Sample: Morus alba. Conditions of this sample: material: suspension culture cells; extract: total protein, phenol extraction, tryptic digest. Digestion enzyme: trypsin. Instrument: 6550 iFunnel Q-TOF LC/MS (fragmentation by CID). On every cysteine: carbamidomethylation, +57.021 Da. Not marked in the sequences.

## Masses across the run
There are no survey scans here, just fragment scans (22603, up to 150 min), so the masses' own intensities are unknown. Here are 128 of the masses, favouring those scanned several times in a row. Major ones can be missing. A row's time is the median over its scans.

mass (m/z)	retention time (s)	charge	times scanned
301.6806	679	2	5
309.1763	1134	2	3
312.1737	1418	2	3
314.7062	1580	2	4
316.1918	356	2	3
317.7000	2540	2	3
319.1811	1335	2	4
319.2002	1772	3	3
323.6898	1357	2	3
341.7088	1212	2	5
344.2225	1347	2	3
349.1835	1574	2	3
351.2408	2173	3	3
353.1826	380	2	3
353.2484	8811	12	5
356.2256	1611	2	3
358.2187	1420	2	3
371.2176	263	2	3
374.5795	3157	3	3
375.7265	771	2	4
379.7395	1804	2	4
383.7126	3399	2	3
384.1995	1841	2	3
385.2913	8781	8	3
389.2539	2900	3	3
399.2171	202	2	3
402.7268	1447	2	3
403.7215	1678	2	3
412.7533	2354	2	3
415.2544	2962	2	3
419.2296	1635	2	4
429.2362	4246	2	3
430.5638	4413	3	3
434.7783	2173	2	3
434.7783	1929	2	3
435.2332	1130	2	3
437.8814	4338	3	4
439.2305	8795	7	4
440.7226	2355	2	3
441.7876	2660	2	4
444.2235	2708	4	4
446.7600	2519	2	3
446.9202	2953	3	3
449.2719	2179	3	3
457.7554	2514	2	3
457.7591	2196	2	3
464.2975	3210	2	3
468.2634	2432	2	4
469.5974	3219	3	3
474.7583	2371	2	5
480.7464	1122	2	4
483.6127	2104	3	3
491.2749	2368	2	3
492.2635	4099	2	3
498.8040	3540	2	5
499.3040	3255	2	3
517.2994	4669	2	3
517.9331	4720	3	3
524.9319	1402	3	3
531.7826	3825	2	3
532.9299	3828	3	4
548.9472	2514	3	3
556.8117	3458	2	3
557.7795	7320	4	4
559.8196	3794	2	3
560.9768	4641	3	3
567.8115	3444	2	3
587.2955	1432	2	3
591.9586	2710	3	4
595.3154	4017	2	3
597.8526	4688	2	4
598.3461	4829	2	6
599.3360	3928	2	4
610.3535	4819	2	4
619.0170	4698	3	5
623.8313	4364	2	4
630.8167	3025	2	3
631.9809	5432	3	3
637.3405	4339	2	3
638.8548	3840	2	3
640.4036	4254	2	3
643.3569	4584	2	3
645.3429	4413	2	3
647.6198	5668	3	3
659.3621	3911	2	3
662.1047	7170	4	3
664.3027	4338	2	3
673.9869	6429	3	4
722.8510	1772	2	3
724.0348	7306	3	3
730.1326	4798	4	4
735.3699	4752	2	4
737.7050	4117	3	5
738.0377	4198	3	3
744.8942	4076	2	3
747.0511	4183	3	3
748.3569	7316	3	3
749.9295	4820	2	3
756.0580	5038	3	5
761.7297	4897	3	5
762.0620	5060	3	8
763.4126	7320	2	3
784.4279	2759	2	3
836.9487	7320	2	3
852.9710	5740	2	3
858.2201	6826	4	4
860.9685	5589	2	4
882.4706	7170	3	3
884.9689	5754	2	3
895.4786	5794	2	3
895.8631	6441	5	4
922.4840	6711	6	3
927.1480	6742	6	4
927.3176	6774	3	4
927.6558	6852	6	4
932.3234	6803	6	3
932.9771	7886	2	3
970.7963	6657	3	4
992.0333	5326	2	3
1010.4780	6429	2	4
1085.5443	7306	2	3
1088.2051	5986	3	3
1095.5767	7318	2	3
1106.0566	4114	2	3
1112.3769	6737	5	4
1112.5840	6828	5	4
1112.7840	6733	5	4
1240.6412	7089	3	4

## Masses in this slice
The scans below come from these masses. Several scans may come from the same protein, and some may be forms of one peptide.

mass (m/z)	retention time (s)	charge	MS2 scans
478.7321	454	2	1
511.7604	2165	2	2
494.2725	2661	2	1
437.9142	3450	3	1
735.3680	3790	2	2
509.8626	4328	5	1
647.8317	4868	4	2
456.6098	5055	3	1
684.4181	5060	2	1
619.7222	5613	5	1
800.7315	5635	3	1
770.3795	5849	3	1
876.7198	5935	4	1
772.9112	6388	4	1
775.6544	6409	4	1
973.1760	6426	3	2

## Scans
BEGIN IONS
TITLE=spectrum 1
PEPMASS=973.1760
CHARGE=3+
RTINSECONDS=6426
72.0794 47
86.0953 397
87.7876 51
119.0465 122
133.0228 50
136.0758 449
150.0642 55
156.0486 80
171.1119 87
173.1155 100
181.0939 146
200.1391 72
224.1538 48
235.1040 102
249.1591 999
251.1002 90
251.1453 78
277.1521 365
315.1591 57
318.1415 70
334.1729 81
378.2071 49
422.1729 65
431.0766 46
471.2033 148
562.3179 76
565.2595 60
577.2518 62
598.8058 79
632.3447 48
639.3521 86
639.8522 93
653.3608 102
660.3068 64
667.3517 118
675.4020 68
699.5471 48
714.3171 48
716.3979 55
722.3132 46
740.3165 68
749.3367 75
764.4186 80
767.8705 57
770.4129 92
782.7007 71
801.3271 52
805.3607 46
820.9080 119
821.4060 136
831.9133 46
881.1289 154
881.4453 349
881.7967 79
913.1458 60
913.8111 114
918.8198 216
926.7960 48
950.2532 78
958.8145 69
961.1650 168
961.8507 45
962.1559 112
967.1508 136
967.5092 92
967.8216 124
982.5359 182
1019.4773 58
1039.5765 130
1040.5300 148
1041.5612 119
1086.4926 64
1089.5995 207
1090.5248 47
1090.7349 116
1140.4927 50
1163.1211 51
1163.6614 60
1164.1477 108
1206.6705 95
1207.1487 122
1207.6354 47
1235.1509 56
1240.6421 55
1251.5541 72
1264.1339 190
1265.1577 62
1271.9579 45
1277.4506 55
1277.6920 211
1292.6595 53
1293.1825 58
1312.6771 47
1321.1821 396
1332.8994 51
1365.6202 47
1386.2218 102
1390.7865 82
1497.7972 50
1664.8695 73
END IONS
Peak labels: a2+ at 249.16; imm(Y) at 136.08; imm(L/I) at 86.10; y25++ at 1321.18; b2+ at 277.15; y26+++ at 918.82; y12+ at 1277.69; y20++ at 1089.60; y18++ at 982.54; y25+++ at 881.13; b19++ at 1040.53; b15++ iso1 at 821.41; b15++ at 820.91; b26++ at 1386.22; y22++ at 1206.67; y12++ iso1 at 639.85; precursor-NH3+++ at 967.51; LG internal at 171.11; y12++ at 639.35; y13+ at 1390.79; b3+ at 334.17; y14++ at 764.42; y6+ at 562.32; y2-H2O+ at 200.14; y7+ at 675.40; b7+ at 740.32; b22++ at 1235.15; PTIQYL internal at 716.40; y24++ at 1292.66; y21++ at 1163.12; y25-NH3++ at 1312.68; b7-H2O+ at 722.31
Putative peptide: YLGGDSFTLADLHHLPTIQYLLGSSAK
Reliability: 99%
Protein: glutathione transferase (L484_009075, W9QWQ9, Morus notabilis)

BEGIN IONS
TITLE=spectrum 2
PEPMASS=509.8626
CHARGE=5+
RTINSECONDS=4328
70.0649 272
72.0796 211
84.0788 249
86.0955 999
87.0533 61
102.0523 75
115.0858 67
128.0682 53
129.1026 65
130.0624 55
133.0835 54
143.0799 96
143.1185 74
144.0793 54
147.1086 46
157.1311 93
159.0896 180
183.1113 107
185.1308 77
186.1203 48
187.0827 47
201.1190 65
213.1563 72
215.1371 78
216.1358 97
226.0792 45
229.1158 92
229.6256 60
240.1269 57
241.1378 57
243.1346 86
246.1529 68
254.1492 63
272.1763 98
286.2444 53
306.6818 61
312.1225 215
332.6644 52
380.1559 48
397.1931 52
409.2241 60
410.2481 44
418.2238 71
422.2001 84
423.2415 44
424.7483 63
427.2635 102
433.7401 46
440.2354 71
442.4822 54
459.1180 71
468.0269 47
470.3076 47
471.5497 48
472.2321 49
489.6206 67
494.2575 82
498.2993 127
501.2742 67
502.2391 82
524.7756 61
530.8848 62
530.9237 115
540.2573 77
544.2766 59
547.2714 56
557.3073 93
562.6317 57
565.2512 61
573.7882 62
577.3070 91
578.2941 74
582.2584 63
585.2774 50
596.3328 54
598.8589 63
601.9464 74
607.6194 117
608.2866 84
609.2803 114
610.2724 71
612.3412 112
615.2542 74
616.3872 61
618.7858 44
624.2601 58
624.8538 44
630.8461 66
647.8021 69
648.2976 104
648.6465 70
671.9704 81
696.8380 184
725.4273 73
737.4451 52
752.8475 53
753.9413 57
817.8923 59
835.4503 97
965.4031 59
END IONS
Peak labels: imm(L/I) at 86.10; imm(P) at 70.06; imm(V) at 72.08; y12++ at 696.84; imm(W) at 159.09; b5+ at 498.30; y15+++ at 607.62; b6+ at 612.34; b4+ at 427.26; y5+ at 557.31; b7+ at 725.43; y1-H2O+ at 129.10; b6++ at 306.68; y14++ at 817.89; b5-NH3++ at 241.14; y9++ at 547.27; y13-NH3++ at 752.85; a5+ at 470.31
Putative peptide: KQAVANLWIEVEAHHFDPNAQK
Reliability: 90%
Protein: glutathione transferase (L484_009075, W9QWQ9, Morus notabilis)

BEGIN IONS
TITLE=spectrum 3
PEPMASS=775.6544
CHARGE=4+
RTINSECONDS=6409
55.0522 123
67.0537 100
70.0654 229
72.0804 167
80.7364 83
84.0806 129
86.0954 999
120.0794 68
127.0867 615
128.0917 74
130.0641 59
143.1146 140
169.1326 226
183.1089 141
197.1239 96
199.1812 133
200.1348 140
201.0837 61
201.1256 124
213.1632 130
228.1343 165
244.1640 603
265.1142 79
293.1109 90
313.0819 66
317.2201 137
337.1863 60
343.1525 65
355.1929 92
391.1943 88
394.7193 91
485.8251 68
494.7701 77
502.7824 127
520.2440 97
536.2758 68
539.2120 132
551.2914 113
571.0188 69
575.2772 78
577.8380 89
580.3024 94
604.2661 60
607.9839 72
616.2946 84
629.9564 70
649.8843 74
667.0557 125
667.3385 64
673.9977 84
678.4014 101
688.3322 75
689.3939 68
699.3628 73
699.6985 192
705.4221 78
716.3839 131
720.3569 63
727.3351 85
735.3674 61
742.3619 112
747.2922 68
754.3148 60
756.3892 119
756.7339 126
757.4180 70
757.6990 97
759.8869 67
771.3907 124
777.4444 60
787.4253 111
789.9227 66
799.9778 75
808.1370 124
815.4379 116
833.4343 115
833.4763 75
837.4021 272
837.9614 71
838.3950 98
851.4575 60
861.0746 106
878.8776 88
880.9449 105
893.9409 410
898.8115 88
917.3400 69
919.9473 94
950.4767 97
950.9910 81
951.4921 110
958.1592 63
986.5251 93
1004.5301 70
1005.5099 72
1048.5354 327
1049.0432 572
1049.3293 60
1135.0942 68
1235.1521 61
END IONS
Peak labels: imm(L/I) at 86.10; y2+ at 244.16; y19++ iso1 at 1049.04; y16++ at 893.94; y19++ at 1048.54; y15++ at 837.40; imm(P) at 70.07; imm(V) at 72.08; b2+ at 228.13; a2+ at 200.13; imm(K-NH3) at 84.08; b8++ at 502.78; precursor-NH3++++ at 771.39; y20+++ at 756.39; b7-H2O+ at 815.44; b7+ at 833.43; b9++ at 551.29; b4+ at 520.24; y17++ at 950.48; b8-H2O+ at 986.53; y3-H2O+ at 355.19; b3+ at 391.19; b5-NH3+ at 616.29; y19+++ at 699.36; b8+ at 1004.53; y4+ at 536.28; y25+++ at 958.16
Putative peptide: LNYELTVK(+43.01)PVILGLETDHSVVAEYEPK
Reliability: 40%
Protein: glutathione transferase (L484_009075, W9QWQ9, Morus notabilis), if the peptide is right

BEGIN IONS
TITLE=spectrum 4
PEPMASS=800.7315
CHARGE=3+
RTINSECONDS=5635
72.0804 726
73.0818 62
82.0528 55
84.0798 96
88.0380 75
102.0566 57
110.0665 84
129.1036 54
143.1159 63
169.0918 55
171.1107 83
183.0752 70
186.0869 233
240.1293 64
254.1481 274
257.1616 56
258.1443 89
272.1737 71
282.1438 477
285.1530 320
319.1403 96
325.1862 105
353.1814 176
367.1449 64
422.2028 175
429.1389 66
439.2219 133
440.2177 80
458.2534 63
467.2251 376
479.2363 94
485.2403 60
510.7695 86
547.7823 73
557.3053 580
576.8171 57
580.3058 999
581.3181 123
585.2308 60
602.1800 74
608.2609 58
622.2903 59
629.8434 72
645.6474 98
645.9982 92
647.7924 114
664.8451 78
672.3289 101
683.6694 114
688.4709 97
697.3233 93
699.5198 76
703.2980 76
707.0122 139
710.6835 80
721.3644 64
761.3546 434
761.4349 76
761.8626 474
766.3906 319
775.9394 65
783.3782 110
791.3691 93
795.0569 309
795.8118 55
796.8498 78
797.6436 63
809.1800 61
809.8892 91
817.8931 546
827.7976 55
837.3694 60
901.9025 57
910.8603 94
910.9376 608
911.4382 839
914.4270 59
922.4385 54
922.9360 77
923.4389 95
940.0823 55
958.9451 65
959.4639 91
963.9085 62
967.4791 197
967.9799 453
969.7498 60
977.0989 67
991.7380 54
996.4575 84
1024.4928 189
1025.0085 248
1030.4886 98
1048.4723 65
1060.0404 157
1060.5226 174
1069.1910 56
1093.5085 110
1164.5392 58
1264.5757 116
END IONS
Against scan 2, this peptide measures about 145.10 Da lighter. Recurring here: scan 2's y5+ and y14++. Moved by the same mass: scan 2's b6+ to 467.23 (b5+ here).
Peak labels: b6+ at 580.31; y15++ iso1 at 911.44; imm(V) at 72.08; y15++ at 910.94; y5+ at 557.31; y14++ at 817.89; b3+ at 282.14; y13++ iso1 at 761.86; y16++ iso1 at 967.98; y13++ at 761.35; b5+ at 467.23; VAN internal at 285.15; b7+ at 766.39; precursor-NH3+++ at 795.06; a3+ at 254.15; AN internal at 186.09; y16++ at 967.48; y17++ at 1024.49; b4+ at 353.18; y18+++ at 707.01; y9+ at 1093.51; a4+ at 325.19; y6+ at 672.33; imm(K-NH3) at 84.08; b16++ iso2 at 923.44; y2-NH3+ at 258.14; AV internal at 171.11; b16++ iso1 at 922.94; imm(D) at 88.04; b2+ at 183.08; AV-CO internal at 143.12; y10+ at 1164.54; y2-H2O+ at 257.16; b16++ at 922.44
Putative peptide: (-17.03)-QAVANLWIEVEAHHFDPNAQK
Reliability: 99%
Protein: glutathione transferase (L484_009075, W9QWQ9, Morus notabilis)

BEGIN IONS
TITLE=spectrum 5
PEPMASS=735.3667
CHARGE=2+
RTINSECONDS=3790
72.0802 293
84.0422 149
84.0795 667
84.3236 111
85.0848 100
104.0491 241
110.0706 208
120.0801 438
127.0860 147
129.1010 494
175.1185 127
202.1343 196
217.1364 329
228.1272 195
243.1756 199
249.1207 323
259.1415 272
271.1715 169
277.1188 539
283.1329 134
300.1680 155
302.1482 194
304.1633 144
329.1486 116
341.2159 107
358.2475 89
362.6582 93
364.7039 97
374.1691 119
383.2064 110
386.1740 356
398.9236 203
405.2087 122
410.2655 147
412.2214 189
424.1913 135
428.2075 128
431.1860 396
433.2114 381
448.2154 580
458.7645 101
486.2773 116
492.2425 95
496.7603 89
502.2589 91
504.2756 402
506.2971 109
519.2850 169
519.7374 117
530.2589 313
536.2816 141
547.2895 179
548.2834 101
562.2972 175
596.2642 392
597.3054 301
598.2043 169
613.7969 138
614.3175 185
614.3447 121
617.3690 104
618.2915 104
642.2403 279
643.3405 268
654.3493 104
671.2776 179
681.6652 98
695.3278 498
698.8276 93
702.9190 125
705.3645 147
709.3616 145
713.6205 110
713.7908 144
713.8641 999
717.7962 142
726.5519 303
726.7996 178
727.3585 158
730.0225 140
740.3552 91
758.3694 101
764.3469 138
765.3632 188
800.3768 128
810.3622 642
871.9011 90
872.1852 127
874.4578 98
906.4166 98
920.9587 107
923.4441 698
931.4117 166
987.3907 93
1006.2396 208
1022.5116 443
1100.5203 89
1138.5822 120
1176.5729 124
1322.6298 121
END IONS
Peak labels: y7+ at 923.44; y6+ at 810.36; b3+ at 448.22; b2+ at 277.12; y5+ at 695.33; y8+ at 1022.51; imm(F) at 120.08; b3-NH3+ at 431.19; y4+ at 596.26; y3+ at 433.21; a2+ at 249.12; b4-NH3+ at 530.26; y9++ at 597.31; imm(V) at 72.08; b5-NH3+ at 643.34; b4+ at 547.29; y2+ at 304.16; y1+ at 175.12; y9-NH3+ at 1176.57; b6-NH3+ at 758.37; b7+ at 874.46; y7-NH3+ at 906.42
Putative peptide: FEK(+43.01)VLDVYEER
Reliability: 90%
Protein: glutathione transferase (L484_009075, W9QWQ9, Morus notabilis)

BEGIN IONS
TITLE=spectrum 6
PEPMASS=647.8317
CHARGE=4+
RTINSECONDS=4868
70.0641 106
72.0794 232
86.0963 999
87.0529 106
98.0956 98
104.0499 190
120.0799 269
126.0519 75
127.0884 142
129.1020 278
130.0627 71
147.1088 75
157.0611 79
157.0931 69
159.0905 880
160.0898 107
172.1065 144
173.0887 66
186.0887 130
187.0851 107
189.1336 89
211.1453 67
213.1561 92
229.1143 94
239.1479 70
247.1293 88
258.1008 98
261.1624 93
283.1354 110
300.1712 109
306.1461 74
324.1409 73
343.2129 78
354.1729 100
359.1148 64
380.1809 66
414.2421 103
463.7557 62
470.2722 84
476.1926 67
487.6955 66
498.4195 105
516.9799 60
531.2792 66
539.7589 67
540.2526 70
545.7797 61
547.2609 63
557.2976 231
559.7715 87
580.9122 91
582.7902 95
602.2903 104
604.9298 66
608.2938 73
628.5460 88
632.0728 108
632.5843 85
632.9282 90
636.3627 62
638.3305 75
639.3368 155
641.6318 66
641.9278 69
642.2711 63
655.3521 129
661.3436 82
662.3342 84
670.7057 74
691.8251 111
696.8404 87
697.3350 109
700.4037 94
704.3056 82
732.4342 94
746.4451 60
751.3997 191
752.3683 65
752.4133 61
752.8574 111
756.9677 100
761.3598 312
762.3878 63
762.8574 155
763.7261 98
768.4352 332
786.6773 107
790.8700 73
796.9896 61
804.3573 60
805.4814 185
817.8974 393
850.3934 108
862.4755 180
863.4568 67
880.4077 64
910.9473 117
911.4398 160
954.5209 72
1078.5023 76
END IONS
Relative to scan 2, the neutral mass is about 43.02 Da heavier. The peaks in common include scan 2's y5+, y9++, y12++ and y14++. Moved by the same mass: that scan's b4+ to 470.27, b6+ to 655.35, b7+ to 768.44.
Peak labels: imm(L/I) at 86.10; imm(W) at 159.09; y14++ at 817.90; b7+ at 768.44; y13++ at 761.36; y1-H2O+ at 129.10; imm(F) at 120.08; imm(V) at 72.08; y5+ at 557.30; b7-NH3+ at 751.40; AN internal at 186.09; b6+ at 655.35; y15++ at 910.95; y13-NH3++ at 752.86; b2-NH3+ at 283.14; b2+ at 300.17; imm(P) at 70.06; b3-NH3+ at 354.17; y20+++ at 763.73; y10++ at 582.79; y12++ at 696.84; b4+ at 470.27; a3+ at 343.21; b6-NH3+ at 638.33; b8+ at 954.52; y9++ at 547.26
Putative peptide: K(+43.01)QAVANLWIEVEAHHFDPNAQK
Reliability: 75%
Other contenders: (+43.01)-KQAVANLWIEVEAHHFDPNAQK (15%)
Too few site-determining ions to place the modification firmly.
Protein: glutathione transferase (L484_009075, W9QWQ9, Morus notabilis)

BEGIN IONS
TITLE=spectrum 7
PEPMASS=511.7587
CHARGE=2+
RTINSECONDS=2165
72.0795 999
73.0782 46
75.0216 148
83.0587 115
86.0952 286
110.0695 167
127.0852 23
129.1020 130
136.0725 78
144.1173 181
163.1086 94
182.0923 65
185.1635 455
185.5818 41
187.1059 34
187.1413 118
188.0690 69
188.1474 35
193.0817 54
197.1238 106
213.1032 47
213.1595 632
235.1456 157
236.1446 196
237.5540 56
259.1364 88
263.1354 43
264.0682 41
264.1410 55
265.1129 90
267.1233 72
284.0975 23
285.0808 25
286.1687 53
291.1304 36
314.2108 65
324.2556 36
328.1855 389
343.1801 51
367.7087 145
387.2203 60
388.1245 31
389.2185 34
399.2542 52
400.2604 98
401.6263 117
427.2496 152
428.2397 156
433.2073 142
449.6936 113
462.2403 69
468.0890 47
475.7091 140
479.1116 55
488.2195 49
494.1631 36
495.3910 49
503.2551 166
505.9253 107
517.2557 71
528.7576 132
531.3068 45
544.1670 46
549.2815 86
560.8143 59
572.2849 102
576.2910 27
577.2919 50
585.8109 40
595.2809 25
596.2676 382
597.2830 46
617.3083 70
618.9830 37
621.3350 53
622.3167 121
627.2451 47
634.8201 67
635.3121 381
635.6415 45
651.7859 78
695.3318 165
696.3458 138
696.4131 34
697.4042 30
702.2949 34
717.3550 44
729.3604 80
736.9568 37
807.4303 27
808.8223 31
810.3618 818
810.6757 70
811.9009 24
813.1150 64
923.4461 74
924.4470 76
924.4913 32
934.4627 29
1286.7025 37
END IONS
Against scan 5, this peptide measures about 447.22 Da lighter. The peaks in common include scan 5's y3+, y4+, y5+, y6+ and y7+. Shifted by that mass: scan 5's b7+ to 427.25 (b4+ here).
Peak labels: imm(V) at 72.08; y6+ at 810.36; b2+ at 213.16; a2+ at 185.16; b3+ at 328.19; y4+ at 596.27; imm(L/I) at 86.10; y5+ at 695.33; b4+ at 427.25; y3+ at 433.21; y7+ iso1 at 924.45; y7+ at 923.45
Putative peptide: VLDVYEER
Reliability: 99%
Protein: glutathione transferase (L484_009075, W9QWQ9, Morus notabilis)

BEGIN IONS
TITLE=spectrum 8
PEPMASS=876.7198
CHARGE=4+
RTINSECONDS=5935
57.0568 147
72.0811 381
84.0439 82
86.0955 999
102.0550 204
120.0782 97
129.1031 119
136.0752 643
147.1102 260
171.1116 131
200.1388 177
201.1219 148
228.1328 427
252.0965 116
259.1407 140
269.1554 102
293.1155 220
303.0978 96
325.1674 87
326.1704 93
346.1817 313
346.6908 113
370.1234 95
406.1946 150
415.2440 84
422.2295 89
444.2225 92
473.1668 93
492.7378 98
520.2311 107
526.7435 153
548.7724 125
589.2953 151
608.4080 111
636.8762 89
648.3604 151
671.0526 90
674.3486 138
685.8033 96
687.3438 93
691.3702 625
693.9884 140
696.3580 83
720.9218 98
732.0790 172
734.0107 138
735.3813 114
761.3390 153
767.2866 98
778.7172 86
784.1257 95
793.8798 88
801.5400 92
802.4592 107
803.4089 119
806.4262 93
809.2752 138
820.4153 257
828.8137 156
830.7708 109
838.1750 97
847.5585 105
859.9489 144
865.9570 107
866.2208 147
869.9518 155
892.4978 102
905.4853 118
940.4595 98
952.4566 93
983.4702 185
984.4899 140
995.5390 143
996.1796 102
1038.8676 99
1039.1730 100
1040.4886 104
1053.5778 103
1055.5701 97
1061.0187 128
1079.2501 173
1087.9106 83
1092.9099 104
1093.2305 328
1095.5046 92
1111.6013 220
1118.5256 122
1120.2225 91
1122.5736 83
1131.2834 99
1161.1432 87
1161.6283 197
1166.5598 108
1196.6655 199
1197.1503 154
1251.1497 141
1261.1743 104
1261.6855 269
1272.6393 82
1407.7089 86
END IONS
Peak labels: imm(L/I) at 86.10; imm(Y) at 136.08; y5+ at 691.37; b2+ at 228.13; imm(V) at 72.08; b23++ iso1 at 1261.69; y1+ at 147.11; y6+ at 820.42; b20++ at 1111.60; imm(E) at 102.06; b22++ at 1196.67; y7+ at 983.47; a2+ at 200.14; y3-NH3+ at 406.19; y26+++ at 995.54; y5-NH3+ at 674.35; y18++ at 1061.02; y1-H2O+ at 129.10; y13++ at 803.41; b4+ at 520.23; b23++ at 1261.17; y28+++ at 1092.91; b19-NH3++ at 1053.58; b16++ at 892.50; b13++ at 720.92; imm(F) at 120.08; y8-NH3+ at 1095.50; b21++ at 1161.14; imm(E-H2O) at 84.04
Putative peptide: LNYELTVKPVILGLETDHSVVAEYEPK(+43.01)FEK
Reliability: 35%
Protein: glutathione transferase (L484_009075, W9QWQ9, Morus notabilis), if the peptide is right

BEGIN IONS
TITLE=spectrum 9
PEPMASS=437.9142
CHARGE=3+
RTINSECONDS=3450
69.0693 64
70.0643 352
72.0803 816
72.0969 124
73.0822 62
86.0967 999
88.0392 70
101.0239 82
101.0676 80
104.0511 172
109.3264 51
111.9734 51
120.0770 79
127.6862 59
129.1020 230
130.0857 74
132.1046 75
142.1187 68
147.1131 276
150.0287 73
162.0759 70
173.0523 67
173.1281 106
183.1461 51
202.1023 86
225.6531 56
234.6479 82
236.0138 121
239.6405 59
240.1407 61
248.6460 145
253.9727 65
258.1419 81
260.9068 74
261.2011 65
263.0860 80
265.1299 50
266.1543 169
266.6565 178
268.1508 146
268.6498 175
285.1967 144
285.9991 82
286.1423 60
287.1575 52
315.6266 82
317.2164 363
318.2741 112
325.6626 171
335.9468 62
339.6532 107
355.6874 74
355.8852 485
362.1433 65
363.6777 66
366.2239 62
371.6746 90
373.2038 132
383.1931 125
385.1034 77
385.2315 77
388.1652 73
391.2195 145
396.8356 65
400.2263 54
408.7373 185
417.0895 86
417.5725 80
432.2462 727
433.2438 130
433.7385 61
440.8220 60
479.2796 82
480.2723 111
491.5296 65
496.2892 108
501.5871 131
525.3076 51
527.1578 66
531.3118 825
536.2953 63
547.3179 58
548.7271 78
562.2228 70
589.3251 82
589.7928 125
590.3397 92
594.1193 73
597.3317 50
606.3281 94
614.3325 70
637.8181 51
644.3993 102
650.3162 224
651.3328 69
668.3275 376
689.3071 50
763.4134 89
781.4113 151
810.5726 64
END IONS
Peak labels: imm(L/I) at 86.10; y5+ at 531.31; imm(V) at 72.08; y4+ at 432.25; b6+ at 668.33; y3+ at 317.22; imm(P) at 70.06; y1+ at 147.11; y1-H2O+ at 129.10; b6-H2O+ at 650.32; b5-NH3++ at 268.65; b6-H2O++ at 325.66; b7+ at 781.41; b5-H2O++ at 268.15; b4++ at 248.65; b7++ at 391.22; PIGD internal at 383.19; b4+ at 496.29; y6+ at 644.40; b7-H2O+ at 763.41; y1-NH3+ at 130.09; imm(D) at 88.04; imm(V) iso1 at 73.08; b4-H2O++ at 239.64
Putative peptide: ERPIGDLVDGLK
Reliability: 99%
Protein: 3-phosphoshikimate 1-carboxyvinyltransferase (L484_025581, W9RXC5, Morus notabilis)

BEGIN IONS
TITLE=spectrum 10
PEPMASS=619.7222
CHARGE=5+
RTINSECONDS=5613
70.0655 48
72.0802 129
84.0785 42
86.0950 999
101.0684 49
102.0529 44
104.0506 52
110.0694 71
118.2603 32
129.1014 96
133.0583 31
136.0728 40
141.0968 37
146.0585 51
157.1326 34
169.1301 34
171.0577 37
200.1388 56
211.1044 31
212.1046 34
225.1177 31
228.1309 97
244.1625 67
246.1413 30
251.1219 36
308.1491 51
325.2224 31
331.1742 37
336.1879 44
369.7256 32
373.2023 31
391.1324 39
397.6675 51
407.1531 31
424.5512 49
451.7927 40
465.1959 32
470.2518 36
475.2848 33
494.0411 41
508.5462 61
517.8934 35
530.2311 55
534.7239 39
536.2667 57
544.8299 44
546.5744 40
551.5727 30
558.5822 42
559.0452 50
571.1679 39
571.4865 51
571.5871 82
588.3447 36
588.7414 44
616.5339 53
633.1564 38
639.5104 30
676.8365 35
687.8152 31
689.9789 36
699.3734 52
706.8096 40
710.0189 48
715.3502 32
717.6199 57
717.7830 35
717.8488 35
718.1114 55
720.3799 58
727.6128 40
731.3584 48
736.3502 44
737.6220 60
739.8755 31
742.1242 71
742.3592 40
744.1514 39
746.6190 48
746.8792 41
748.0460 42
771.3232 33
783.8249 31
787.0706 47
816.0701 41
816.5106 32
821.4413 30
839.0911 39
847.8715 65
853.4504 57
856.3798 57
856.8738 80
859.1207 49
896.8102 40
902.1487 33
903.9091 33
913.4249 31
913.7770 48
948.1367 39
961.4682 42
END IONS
Peak labels: imm(L/I) at 86.10; imm(V) at 72.08; b2+ at 228.13; y1-H2O+ at 129.10; y15++ iso1 at 856.87; imm(H) at 110.07; y2+ at 244.16; y15-NH3++ at 847.87; y4+ at 536.27; y15++ at 856.38; a2+ at 200.14; y23+++ at 859.12; imm(P) at 70.07; b21+++ at 787.07; y6+ at 736.35; imm(E) at 102.05; y12++ at 706.81; imm(Y) at 136.07; y24+++ at 902.15; y16-H2O++ at 903.91; y13++ at 771.32; NYE internal at 407.15; b2-NH3+ at 211.10; VKP internal at 325.22; y3+ at 373.20
Putative peptide: LNYELTVKPVILGLETDHSVVAEYEPK, carrying a potassium ion in place of a proton (+37.956 Da) at an undetermined site
Reliability: 40%
Protein: glutathione transferase (L484_009075, W9QWQ9, Morus notabilis), if the peptide is right

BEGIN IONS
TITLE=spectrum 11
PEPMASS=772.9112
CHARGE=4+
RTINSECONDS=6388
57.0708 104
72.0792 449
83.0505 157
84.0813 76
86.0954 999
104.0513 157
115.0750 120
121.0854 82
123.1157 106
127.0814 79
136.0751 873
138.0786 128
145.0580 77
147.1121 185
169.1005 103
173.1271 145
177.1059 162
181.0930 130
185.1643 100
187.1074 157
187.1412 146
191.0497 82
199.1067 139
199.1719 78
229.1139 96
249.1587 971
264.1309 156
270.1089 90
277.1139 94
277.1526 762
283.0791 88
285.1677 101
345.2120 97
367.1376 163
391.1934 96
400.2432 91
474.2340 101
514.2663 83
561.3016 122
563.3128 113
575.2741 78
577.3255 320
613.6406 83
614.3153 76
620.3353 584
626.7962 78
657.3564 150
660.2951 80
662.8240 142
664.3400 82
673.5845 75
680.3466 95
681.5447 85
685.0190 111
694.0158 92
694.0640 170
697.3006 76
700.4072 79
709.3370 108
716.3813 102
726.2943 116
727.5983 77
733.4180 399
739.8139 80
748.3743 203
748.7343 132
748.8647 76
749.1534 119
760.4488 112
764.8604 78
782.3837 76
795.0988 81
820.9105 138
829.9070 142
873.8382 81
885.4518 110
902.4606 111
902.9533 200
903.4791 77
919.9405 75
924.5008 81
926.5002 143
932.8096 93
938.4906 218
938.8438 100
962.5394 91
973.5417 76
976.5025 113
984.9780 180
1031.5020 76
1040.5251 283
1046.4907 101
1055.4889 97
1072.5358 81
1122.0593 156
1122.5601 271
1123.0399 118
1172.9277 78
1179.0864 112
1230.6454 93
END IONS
Peak labels: imm(L/I) at 86.10; a2+ at 249.16; imm(Y) at 136.08; b2+ at 277.15; y6+ at 620.34; y7+ at 733.42; b19++ at 1040.53; b20++ iso1 at 1122.56; b20+++ at 748.37; y1+ at 147.11; b20++ at 1122.06; b15++ at 820.91; b18++ at 976.50; y5+ at 563.31; y7-NH3+ at 716.38; b4+ at 391.19; b19+++ at 694.02; b17+++ at 613.64; imm(K-NH3) at 84.08; b17++ at 919.94
Putative peptide: YLGGDSFTLADLHHLPTIQYLLGSSAK(+43.01)K
Reliability: 35%
Other contenders: YLGGDSFTLADLHHLPTIQYLLGSSAKK(+43.01) (5%)
Too few site-determining ions to place the modification firmly.
Protein: glutathione transferase (L484_009075, W9QWQ9, Morus notabilis), if the peptide is right

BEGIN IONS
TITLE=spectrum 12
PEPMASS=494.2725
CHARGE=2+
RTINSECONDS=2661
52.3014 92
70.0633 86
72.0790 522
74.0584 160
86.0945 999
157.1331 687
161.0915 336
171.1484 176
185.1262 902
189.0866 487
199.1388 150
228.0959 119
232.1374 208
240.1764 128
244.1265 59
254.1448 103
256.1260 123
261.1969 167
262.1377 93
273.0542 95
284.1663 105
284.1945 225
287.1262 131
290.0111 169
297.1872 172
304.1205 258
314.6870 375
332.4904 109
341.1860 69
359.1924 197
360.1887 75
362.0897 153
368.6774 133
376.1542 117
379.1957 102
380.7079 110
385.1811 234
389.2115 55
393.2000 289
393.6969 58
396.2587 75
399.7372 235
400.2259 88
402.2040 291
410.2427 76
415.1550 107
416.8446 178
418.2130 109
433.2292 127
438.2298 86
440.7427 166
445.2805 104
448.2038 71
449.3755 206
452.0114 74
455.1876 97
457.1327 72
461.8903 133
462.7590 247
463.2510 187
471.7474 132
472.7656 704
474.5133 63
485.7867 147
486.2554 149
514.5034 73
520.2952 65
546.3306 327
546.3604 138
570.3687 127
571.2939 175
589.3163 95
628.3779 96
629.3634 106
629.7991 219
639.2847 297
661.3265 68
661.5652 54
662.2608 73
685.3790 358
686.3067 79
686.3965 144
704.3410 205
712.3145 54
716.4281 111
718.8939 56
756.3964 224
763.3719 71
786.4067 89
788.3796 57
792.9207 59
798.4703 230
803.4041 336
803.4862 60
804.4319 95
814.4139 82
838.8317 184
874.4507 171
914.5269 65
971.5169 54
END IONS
Peak labels: imm(L/I) at 86.09; b2+ at 185.13; a2+ at 157.13; imm(V) at 72.08; y6+ at 803.40; y6++ at 402.20; y6-H2O++ at 393.20; b3+ at 284.19; b6+ at 756.40; y2+ at 232.14; y5+ at 704.34; y7+ at 874.45; y3+ at 418.21; y4+ at 589.32; y6-NH3++ at 393.70
Putative peptide: LAVDK(+43.01)WGR
Reliability: 90%
Protein: Single-stranded DNA binding protein Ssb-like OB fold domain-containing protein (L484_027775, W9RCR1, Morus notabilis)

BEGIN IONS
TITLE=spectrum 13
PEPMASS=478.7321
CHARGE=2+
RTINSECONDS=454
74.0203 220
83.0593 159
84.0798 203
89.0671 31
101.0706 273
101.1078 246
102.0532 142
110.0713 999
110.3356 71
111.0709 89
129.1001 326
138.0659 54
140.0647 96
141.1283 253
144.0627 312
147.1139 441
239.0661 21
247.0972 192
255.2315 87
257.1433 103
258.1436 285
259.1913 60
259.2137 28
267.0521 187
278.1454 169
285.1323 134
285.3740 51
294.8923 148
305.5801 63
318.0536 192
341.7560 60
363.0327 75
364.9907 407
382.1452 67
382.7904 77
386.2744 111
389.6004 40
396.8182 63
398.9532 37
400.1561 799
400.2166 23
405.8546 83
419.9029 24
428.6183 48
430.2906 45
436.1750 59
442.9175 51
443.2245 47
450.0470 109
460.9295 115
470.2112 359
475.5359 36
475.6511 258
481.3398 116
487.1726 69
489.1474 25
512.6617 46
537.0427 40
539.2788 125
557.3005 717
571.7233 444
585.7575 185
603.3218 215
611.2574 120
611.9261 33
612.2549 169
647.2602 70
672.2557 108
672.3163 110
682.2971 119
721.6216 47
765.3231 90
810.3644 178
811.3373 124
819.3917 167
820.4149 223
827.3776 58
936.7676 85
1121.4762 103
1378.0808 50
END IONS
Peak labels: imm(H) at 110.07; b3+ at 400.16; y5+ at 557.30; y1+ at 147.11; precursor-NH3++ at 470.21; y1-H2O+ at 129.10; y2-NH3+ at 258.14; imm(Q) at 101.07; imm(K) at 101.11; imm(K-NH3) at 84.08; b7+ at 810.36; y7+ at 819.39; b2+ at 285.13; b5+ at 611.26; b6+ at 682.30; a2+ at 257.14; b3-H2O+ at 382.15; y4-NH3+ at 443.22
Putative peptide: HFDPNAQK
Reliability: 98%
Protein: glutathione transferase (L484_009075, W9QWQ9, Morus notabilis)

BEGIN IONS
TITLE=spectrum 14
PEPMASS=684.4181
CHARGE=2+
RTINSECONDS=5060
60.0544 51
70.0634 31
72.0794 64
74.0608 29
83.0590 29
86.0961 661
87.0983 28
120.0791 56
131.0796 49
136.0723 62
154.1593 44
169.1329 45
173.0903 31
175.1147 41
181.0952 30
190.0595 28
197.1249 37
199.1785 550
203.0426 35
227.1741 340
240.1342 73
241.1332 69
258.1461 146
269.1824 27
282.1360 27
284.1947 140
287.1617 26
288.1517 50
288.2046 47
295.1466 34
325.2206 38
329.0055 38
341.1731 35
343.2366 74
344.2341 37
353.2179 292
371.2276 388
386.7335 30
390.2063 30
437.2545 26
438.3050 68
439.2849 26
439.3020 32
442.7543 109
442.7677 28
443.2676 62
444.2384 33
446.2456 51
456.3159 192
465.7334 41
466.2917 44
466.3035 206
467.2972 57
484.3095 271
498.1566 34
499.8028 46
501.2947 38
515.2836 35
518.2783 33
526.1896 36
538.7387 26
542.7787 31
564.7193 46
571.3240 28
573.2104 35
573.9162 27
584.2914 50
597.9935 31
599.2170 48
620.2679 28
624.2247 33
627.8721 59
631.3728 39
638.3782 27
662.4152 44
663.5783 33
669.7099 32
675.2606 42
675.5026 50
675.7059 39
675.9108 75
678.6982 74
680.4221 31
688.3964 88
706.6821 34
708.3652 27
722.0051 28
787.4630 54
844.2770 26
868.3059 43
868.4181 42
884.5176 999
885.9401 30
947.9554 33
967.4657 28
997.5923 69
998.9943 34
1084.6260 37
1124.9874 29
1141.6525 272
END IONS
Peak labels: y8+ at 884.52; imm(L/I) at 86.10; a2+ at 199.18; b4+ at 371.23; b2+ at 227.17; b4-H2O+ at 353.22; y11+ at 1141.65; b5+ at 484.31; b5-H2O+ at 466.30; a5+ at 456.32; b3+ at 284.19; y6+ at 688.40; y9+ at 997.59; imm(V) at 72.08; y12++ at 627.87; y7+ at 787.46; y2+ at 288.20; b7-H2O+ at 662.42; y1+ at 175.11; y5+ at 631.37; y10+ at 1084.63; imm(P) at 70.06; b7+ at 680.42; imm(T) at 74.06; y8++ at 442.77; y11++ at 571.32; imm(L/I) iso1 at 87.10
Putative peptide: IIGSLPVGLTELR
Reliability: 99%
Protein: Polygalacturonase inhibitor (L484_028061, W9SWB8, Morus notabilis)

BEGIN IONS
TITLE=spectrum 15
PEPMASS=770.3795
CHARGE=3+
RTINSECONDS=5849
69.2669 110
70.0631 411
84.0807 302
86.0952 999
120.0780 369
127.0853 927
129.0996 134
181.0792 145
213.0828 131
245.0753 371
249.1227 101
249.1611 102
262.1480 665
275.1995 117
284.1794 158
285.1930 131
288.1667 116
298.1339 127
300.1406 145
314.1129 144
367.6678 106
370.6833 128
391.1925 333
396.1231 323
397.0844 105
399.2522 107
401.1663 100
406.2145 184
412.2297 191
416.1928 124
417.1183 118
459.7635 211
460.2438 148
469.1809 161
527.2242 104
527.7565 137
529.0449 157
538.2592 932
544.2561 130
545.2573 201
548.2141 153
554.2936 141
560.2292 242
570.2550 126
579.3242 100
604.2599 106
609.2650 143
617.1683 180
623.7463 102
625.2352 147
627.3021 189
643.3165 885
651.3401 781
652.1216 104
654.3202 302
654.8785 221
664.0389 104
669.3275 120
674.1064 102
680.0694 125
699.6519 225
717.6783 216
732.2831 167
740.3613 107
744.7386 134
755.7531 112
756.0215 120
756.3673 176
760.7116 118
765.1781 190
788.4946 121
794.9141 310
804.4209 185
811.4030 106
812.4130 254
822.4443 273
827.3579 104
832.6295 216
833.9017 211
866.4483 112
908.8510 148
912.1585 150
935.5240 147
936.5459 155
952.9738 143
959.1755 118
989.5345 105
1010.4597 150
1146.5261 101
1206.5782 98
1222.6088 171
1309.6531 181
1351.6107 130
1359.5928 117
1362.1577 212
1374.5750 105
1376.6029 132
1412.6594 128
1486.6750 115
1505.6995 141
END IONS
Peak labels: imm(L/I) at 86.10; y4+ at 538.26; b6+ at 643.32; y5+ at 651.34; y2+ at 262.15; imm(P) at 70.06; imm(F) at 120.08; y3+ at 391.19; y6+ at 822.44; PAFED internal at 560.23; y14++ at 833.90; y7-NH3++ at 459.76; y6-H2O+ at 804.42; y10+ at 1222.61; y7+ at 935.52; y9++ at 554.29; b5+ at 544.26; b4+ at 416.19; b7+ at 740.36; b8+ at 811.40; b13+ at 1374.58; b5-NH3+ at 527.22; DGDL internal at 401.17
Putative peptide: NPFGQVPAFEDGDLK(+43.01)LFESR
Reliability: 90%
Protein: glutathione transferase (L484_009075, W9QWQ9, Morus notabilis)

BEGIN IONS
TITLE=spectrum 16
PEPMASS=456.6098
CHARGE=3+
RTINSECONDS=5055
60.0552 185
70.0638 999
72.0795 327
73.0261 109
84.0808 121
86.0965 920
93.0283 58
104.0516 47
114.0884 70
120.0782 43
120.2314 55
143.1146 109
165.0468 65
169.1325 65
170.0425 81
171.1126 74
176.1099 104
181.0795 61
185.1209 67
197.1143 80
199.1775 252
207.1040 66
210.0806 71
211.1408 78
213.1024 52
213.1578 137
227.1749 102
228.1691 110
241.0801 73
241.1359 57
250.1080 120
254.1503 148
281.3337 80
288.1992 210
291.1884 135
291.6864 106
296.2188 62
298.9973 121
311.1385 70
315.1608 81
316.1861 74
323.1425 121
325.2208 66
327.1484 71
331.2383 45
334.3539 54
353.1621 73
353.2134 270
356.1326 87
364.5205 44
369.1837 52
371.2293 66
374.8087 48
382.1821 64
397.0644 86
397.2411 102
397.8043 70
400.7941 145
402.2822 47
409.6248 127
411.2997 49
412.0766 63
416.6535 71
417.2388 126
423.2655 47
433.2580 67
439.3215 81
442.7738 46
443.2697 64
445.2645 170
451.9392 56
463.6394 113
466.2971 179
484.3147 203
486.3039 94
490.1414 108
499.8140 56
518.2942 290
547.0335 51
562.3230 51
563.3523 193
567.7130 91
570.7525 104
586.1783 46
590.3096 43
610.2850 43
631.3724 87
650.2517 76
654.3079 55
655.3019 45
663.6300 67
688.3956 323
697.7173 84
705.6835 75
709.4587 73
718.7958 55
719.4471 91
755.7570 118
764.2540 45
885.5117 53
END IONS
Same neutral mass as scan 14, in a different charge state and at about the same time. The peaks in common include that scan's b2+, b4+, b5+, y2+, y5+ and y6+.
Peak labels: imm(P) at 70.06; imm(L/I) at 86.10; imm(V) at 72.08; y6+ at 688.40; y4+ at 518.29; b4-H2O+ at 353.21; a2+ at 199.18; y2+ at 288.20; b5+ at 484.31; b6-H2O+ at 563.35; b5-H2O+ at 466.30; PVG internal at 254.15; y3+ at 417.24; b2+ at 227.17; SLPV internal at 397.24; b8-H2O+ at 719.45; y5+ at 631.37; IG internal at 171.11; y5++ at 316.19; b4+ at 371.23; y11-H2O++ at 562.32
Putative peptide: IIGSLPVGLTELR
Reliability: 90%
Protein: Polygalacturonase inhibitor (L484_028061, W9SWB8, Morus notabilis)

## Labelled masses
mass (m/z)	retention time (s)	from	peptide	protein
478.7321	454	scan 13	HFDPNAQK	glutathione transferase (W9QWQ9)
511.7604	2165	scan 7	VLDVYEER	glutathione transferase (W9QWQ9)
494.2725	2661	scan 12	LAVDK(+43.01)WGR	Single-stranded DNA binding protein Ssb-like OB fold domain-containing protein (W9RCR1)
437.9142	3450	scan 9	ERPIGDLVDGLK	3-phosphoshikimate 1-carboxyvinyltransferase (W9RXC5)
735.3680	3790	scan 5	FEK(+43.01)VLDVYEER	glutathione transferase (W9QWQ9)
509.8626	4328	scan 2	KQAVANLWIEVEAHHFDPNAQK	glutathione transferase (W9QWQ9)
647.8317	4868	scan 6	K(+43.01)QAVANLWIEVEAHHFDPNAQK (site uncertain)	glutathione transferase (W9QWQ9)
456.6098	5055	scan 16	IIGSLPVGLTELR	Polygalacturonase inhibitor (W9SWB8)
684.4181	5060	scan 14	IIGSLPVGLTELR	Polygalacturonase inhibitor (W9SWB8)
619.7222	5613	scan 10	LNYELTVKPVILGLETDHSVVAEYEPK with a potassium ion in place of a proton (+37.956 Da); the site is not settled (only a guess)	glutathione transferase (W9QWQ9), if the peptide is right
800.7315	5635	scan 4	(-17.03)-QAVANLWIEVEAHHFDPNAQK	glutathione transferase (W9QWQ9)
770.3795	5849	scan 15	NPFGQVPAFEDGDLK(+43.01)LFESR	glutathione transferase (W9QWQ9)
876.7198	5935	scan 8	LNYELTVKPVILGLETDHSVVAEYEPK(+43.01)FEK (only a guess)	glutathione transferase (W9QWQ9), if the peptide is right
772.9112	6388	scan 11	YLGGDSFTLADLHHLPTIQYLLGSSAK(+43.01)K (only a guess)	glutathione transferase (W9QWQ9), if the peptide is right
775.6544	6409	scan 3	LNYELTVK(+43.01)PVILGLETDHSVVAEYEPK (only a guess)	glutathione transferase (W9QWQ9), if the peptide is right
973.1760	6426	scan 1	YLGGDSFTLADLHHLPTIQYLLGSSAK	glutathione transferase (W9QWQ9)

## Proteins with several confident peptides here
- Scans 1, 2, 4, 5, 6, 7, 13 and 15: 7 peptides of glutathione transferase (L484_009075, W9QWQ9, Morus notabilis). These scans cover residues 50-69, 93-114, 142-152 and 158-184 of its 223 residues. Scans 3, 8, 10 and 11 may belong here too.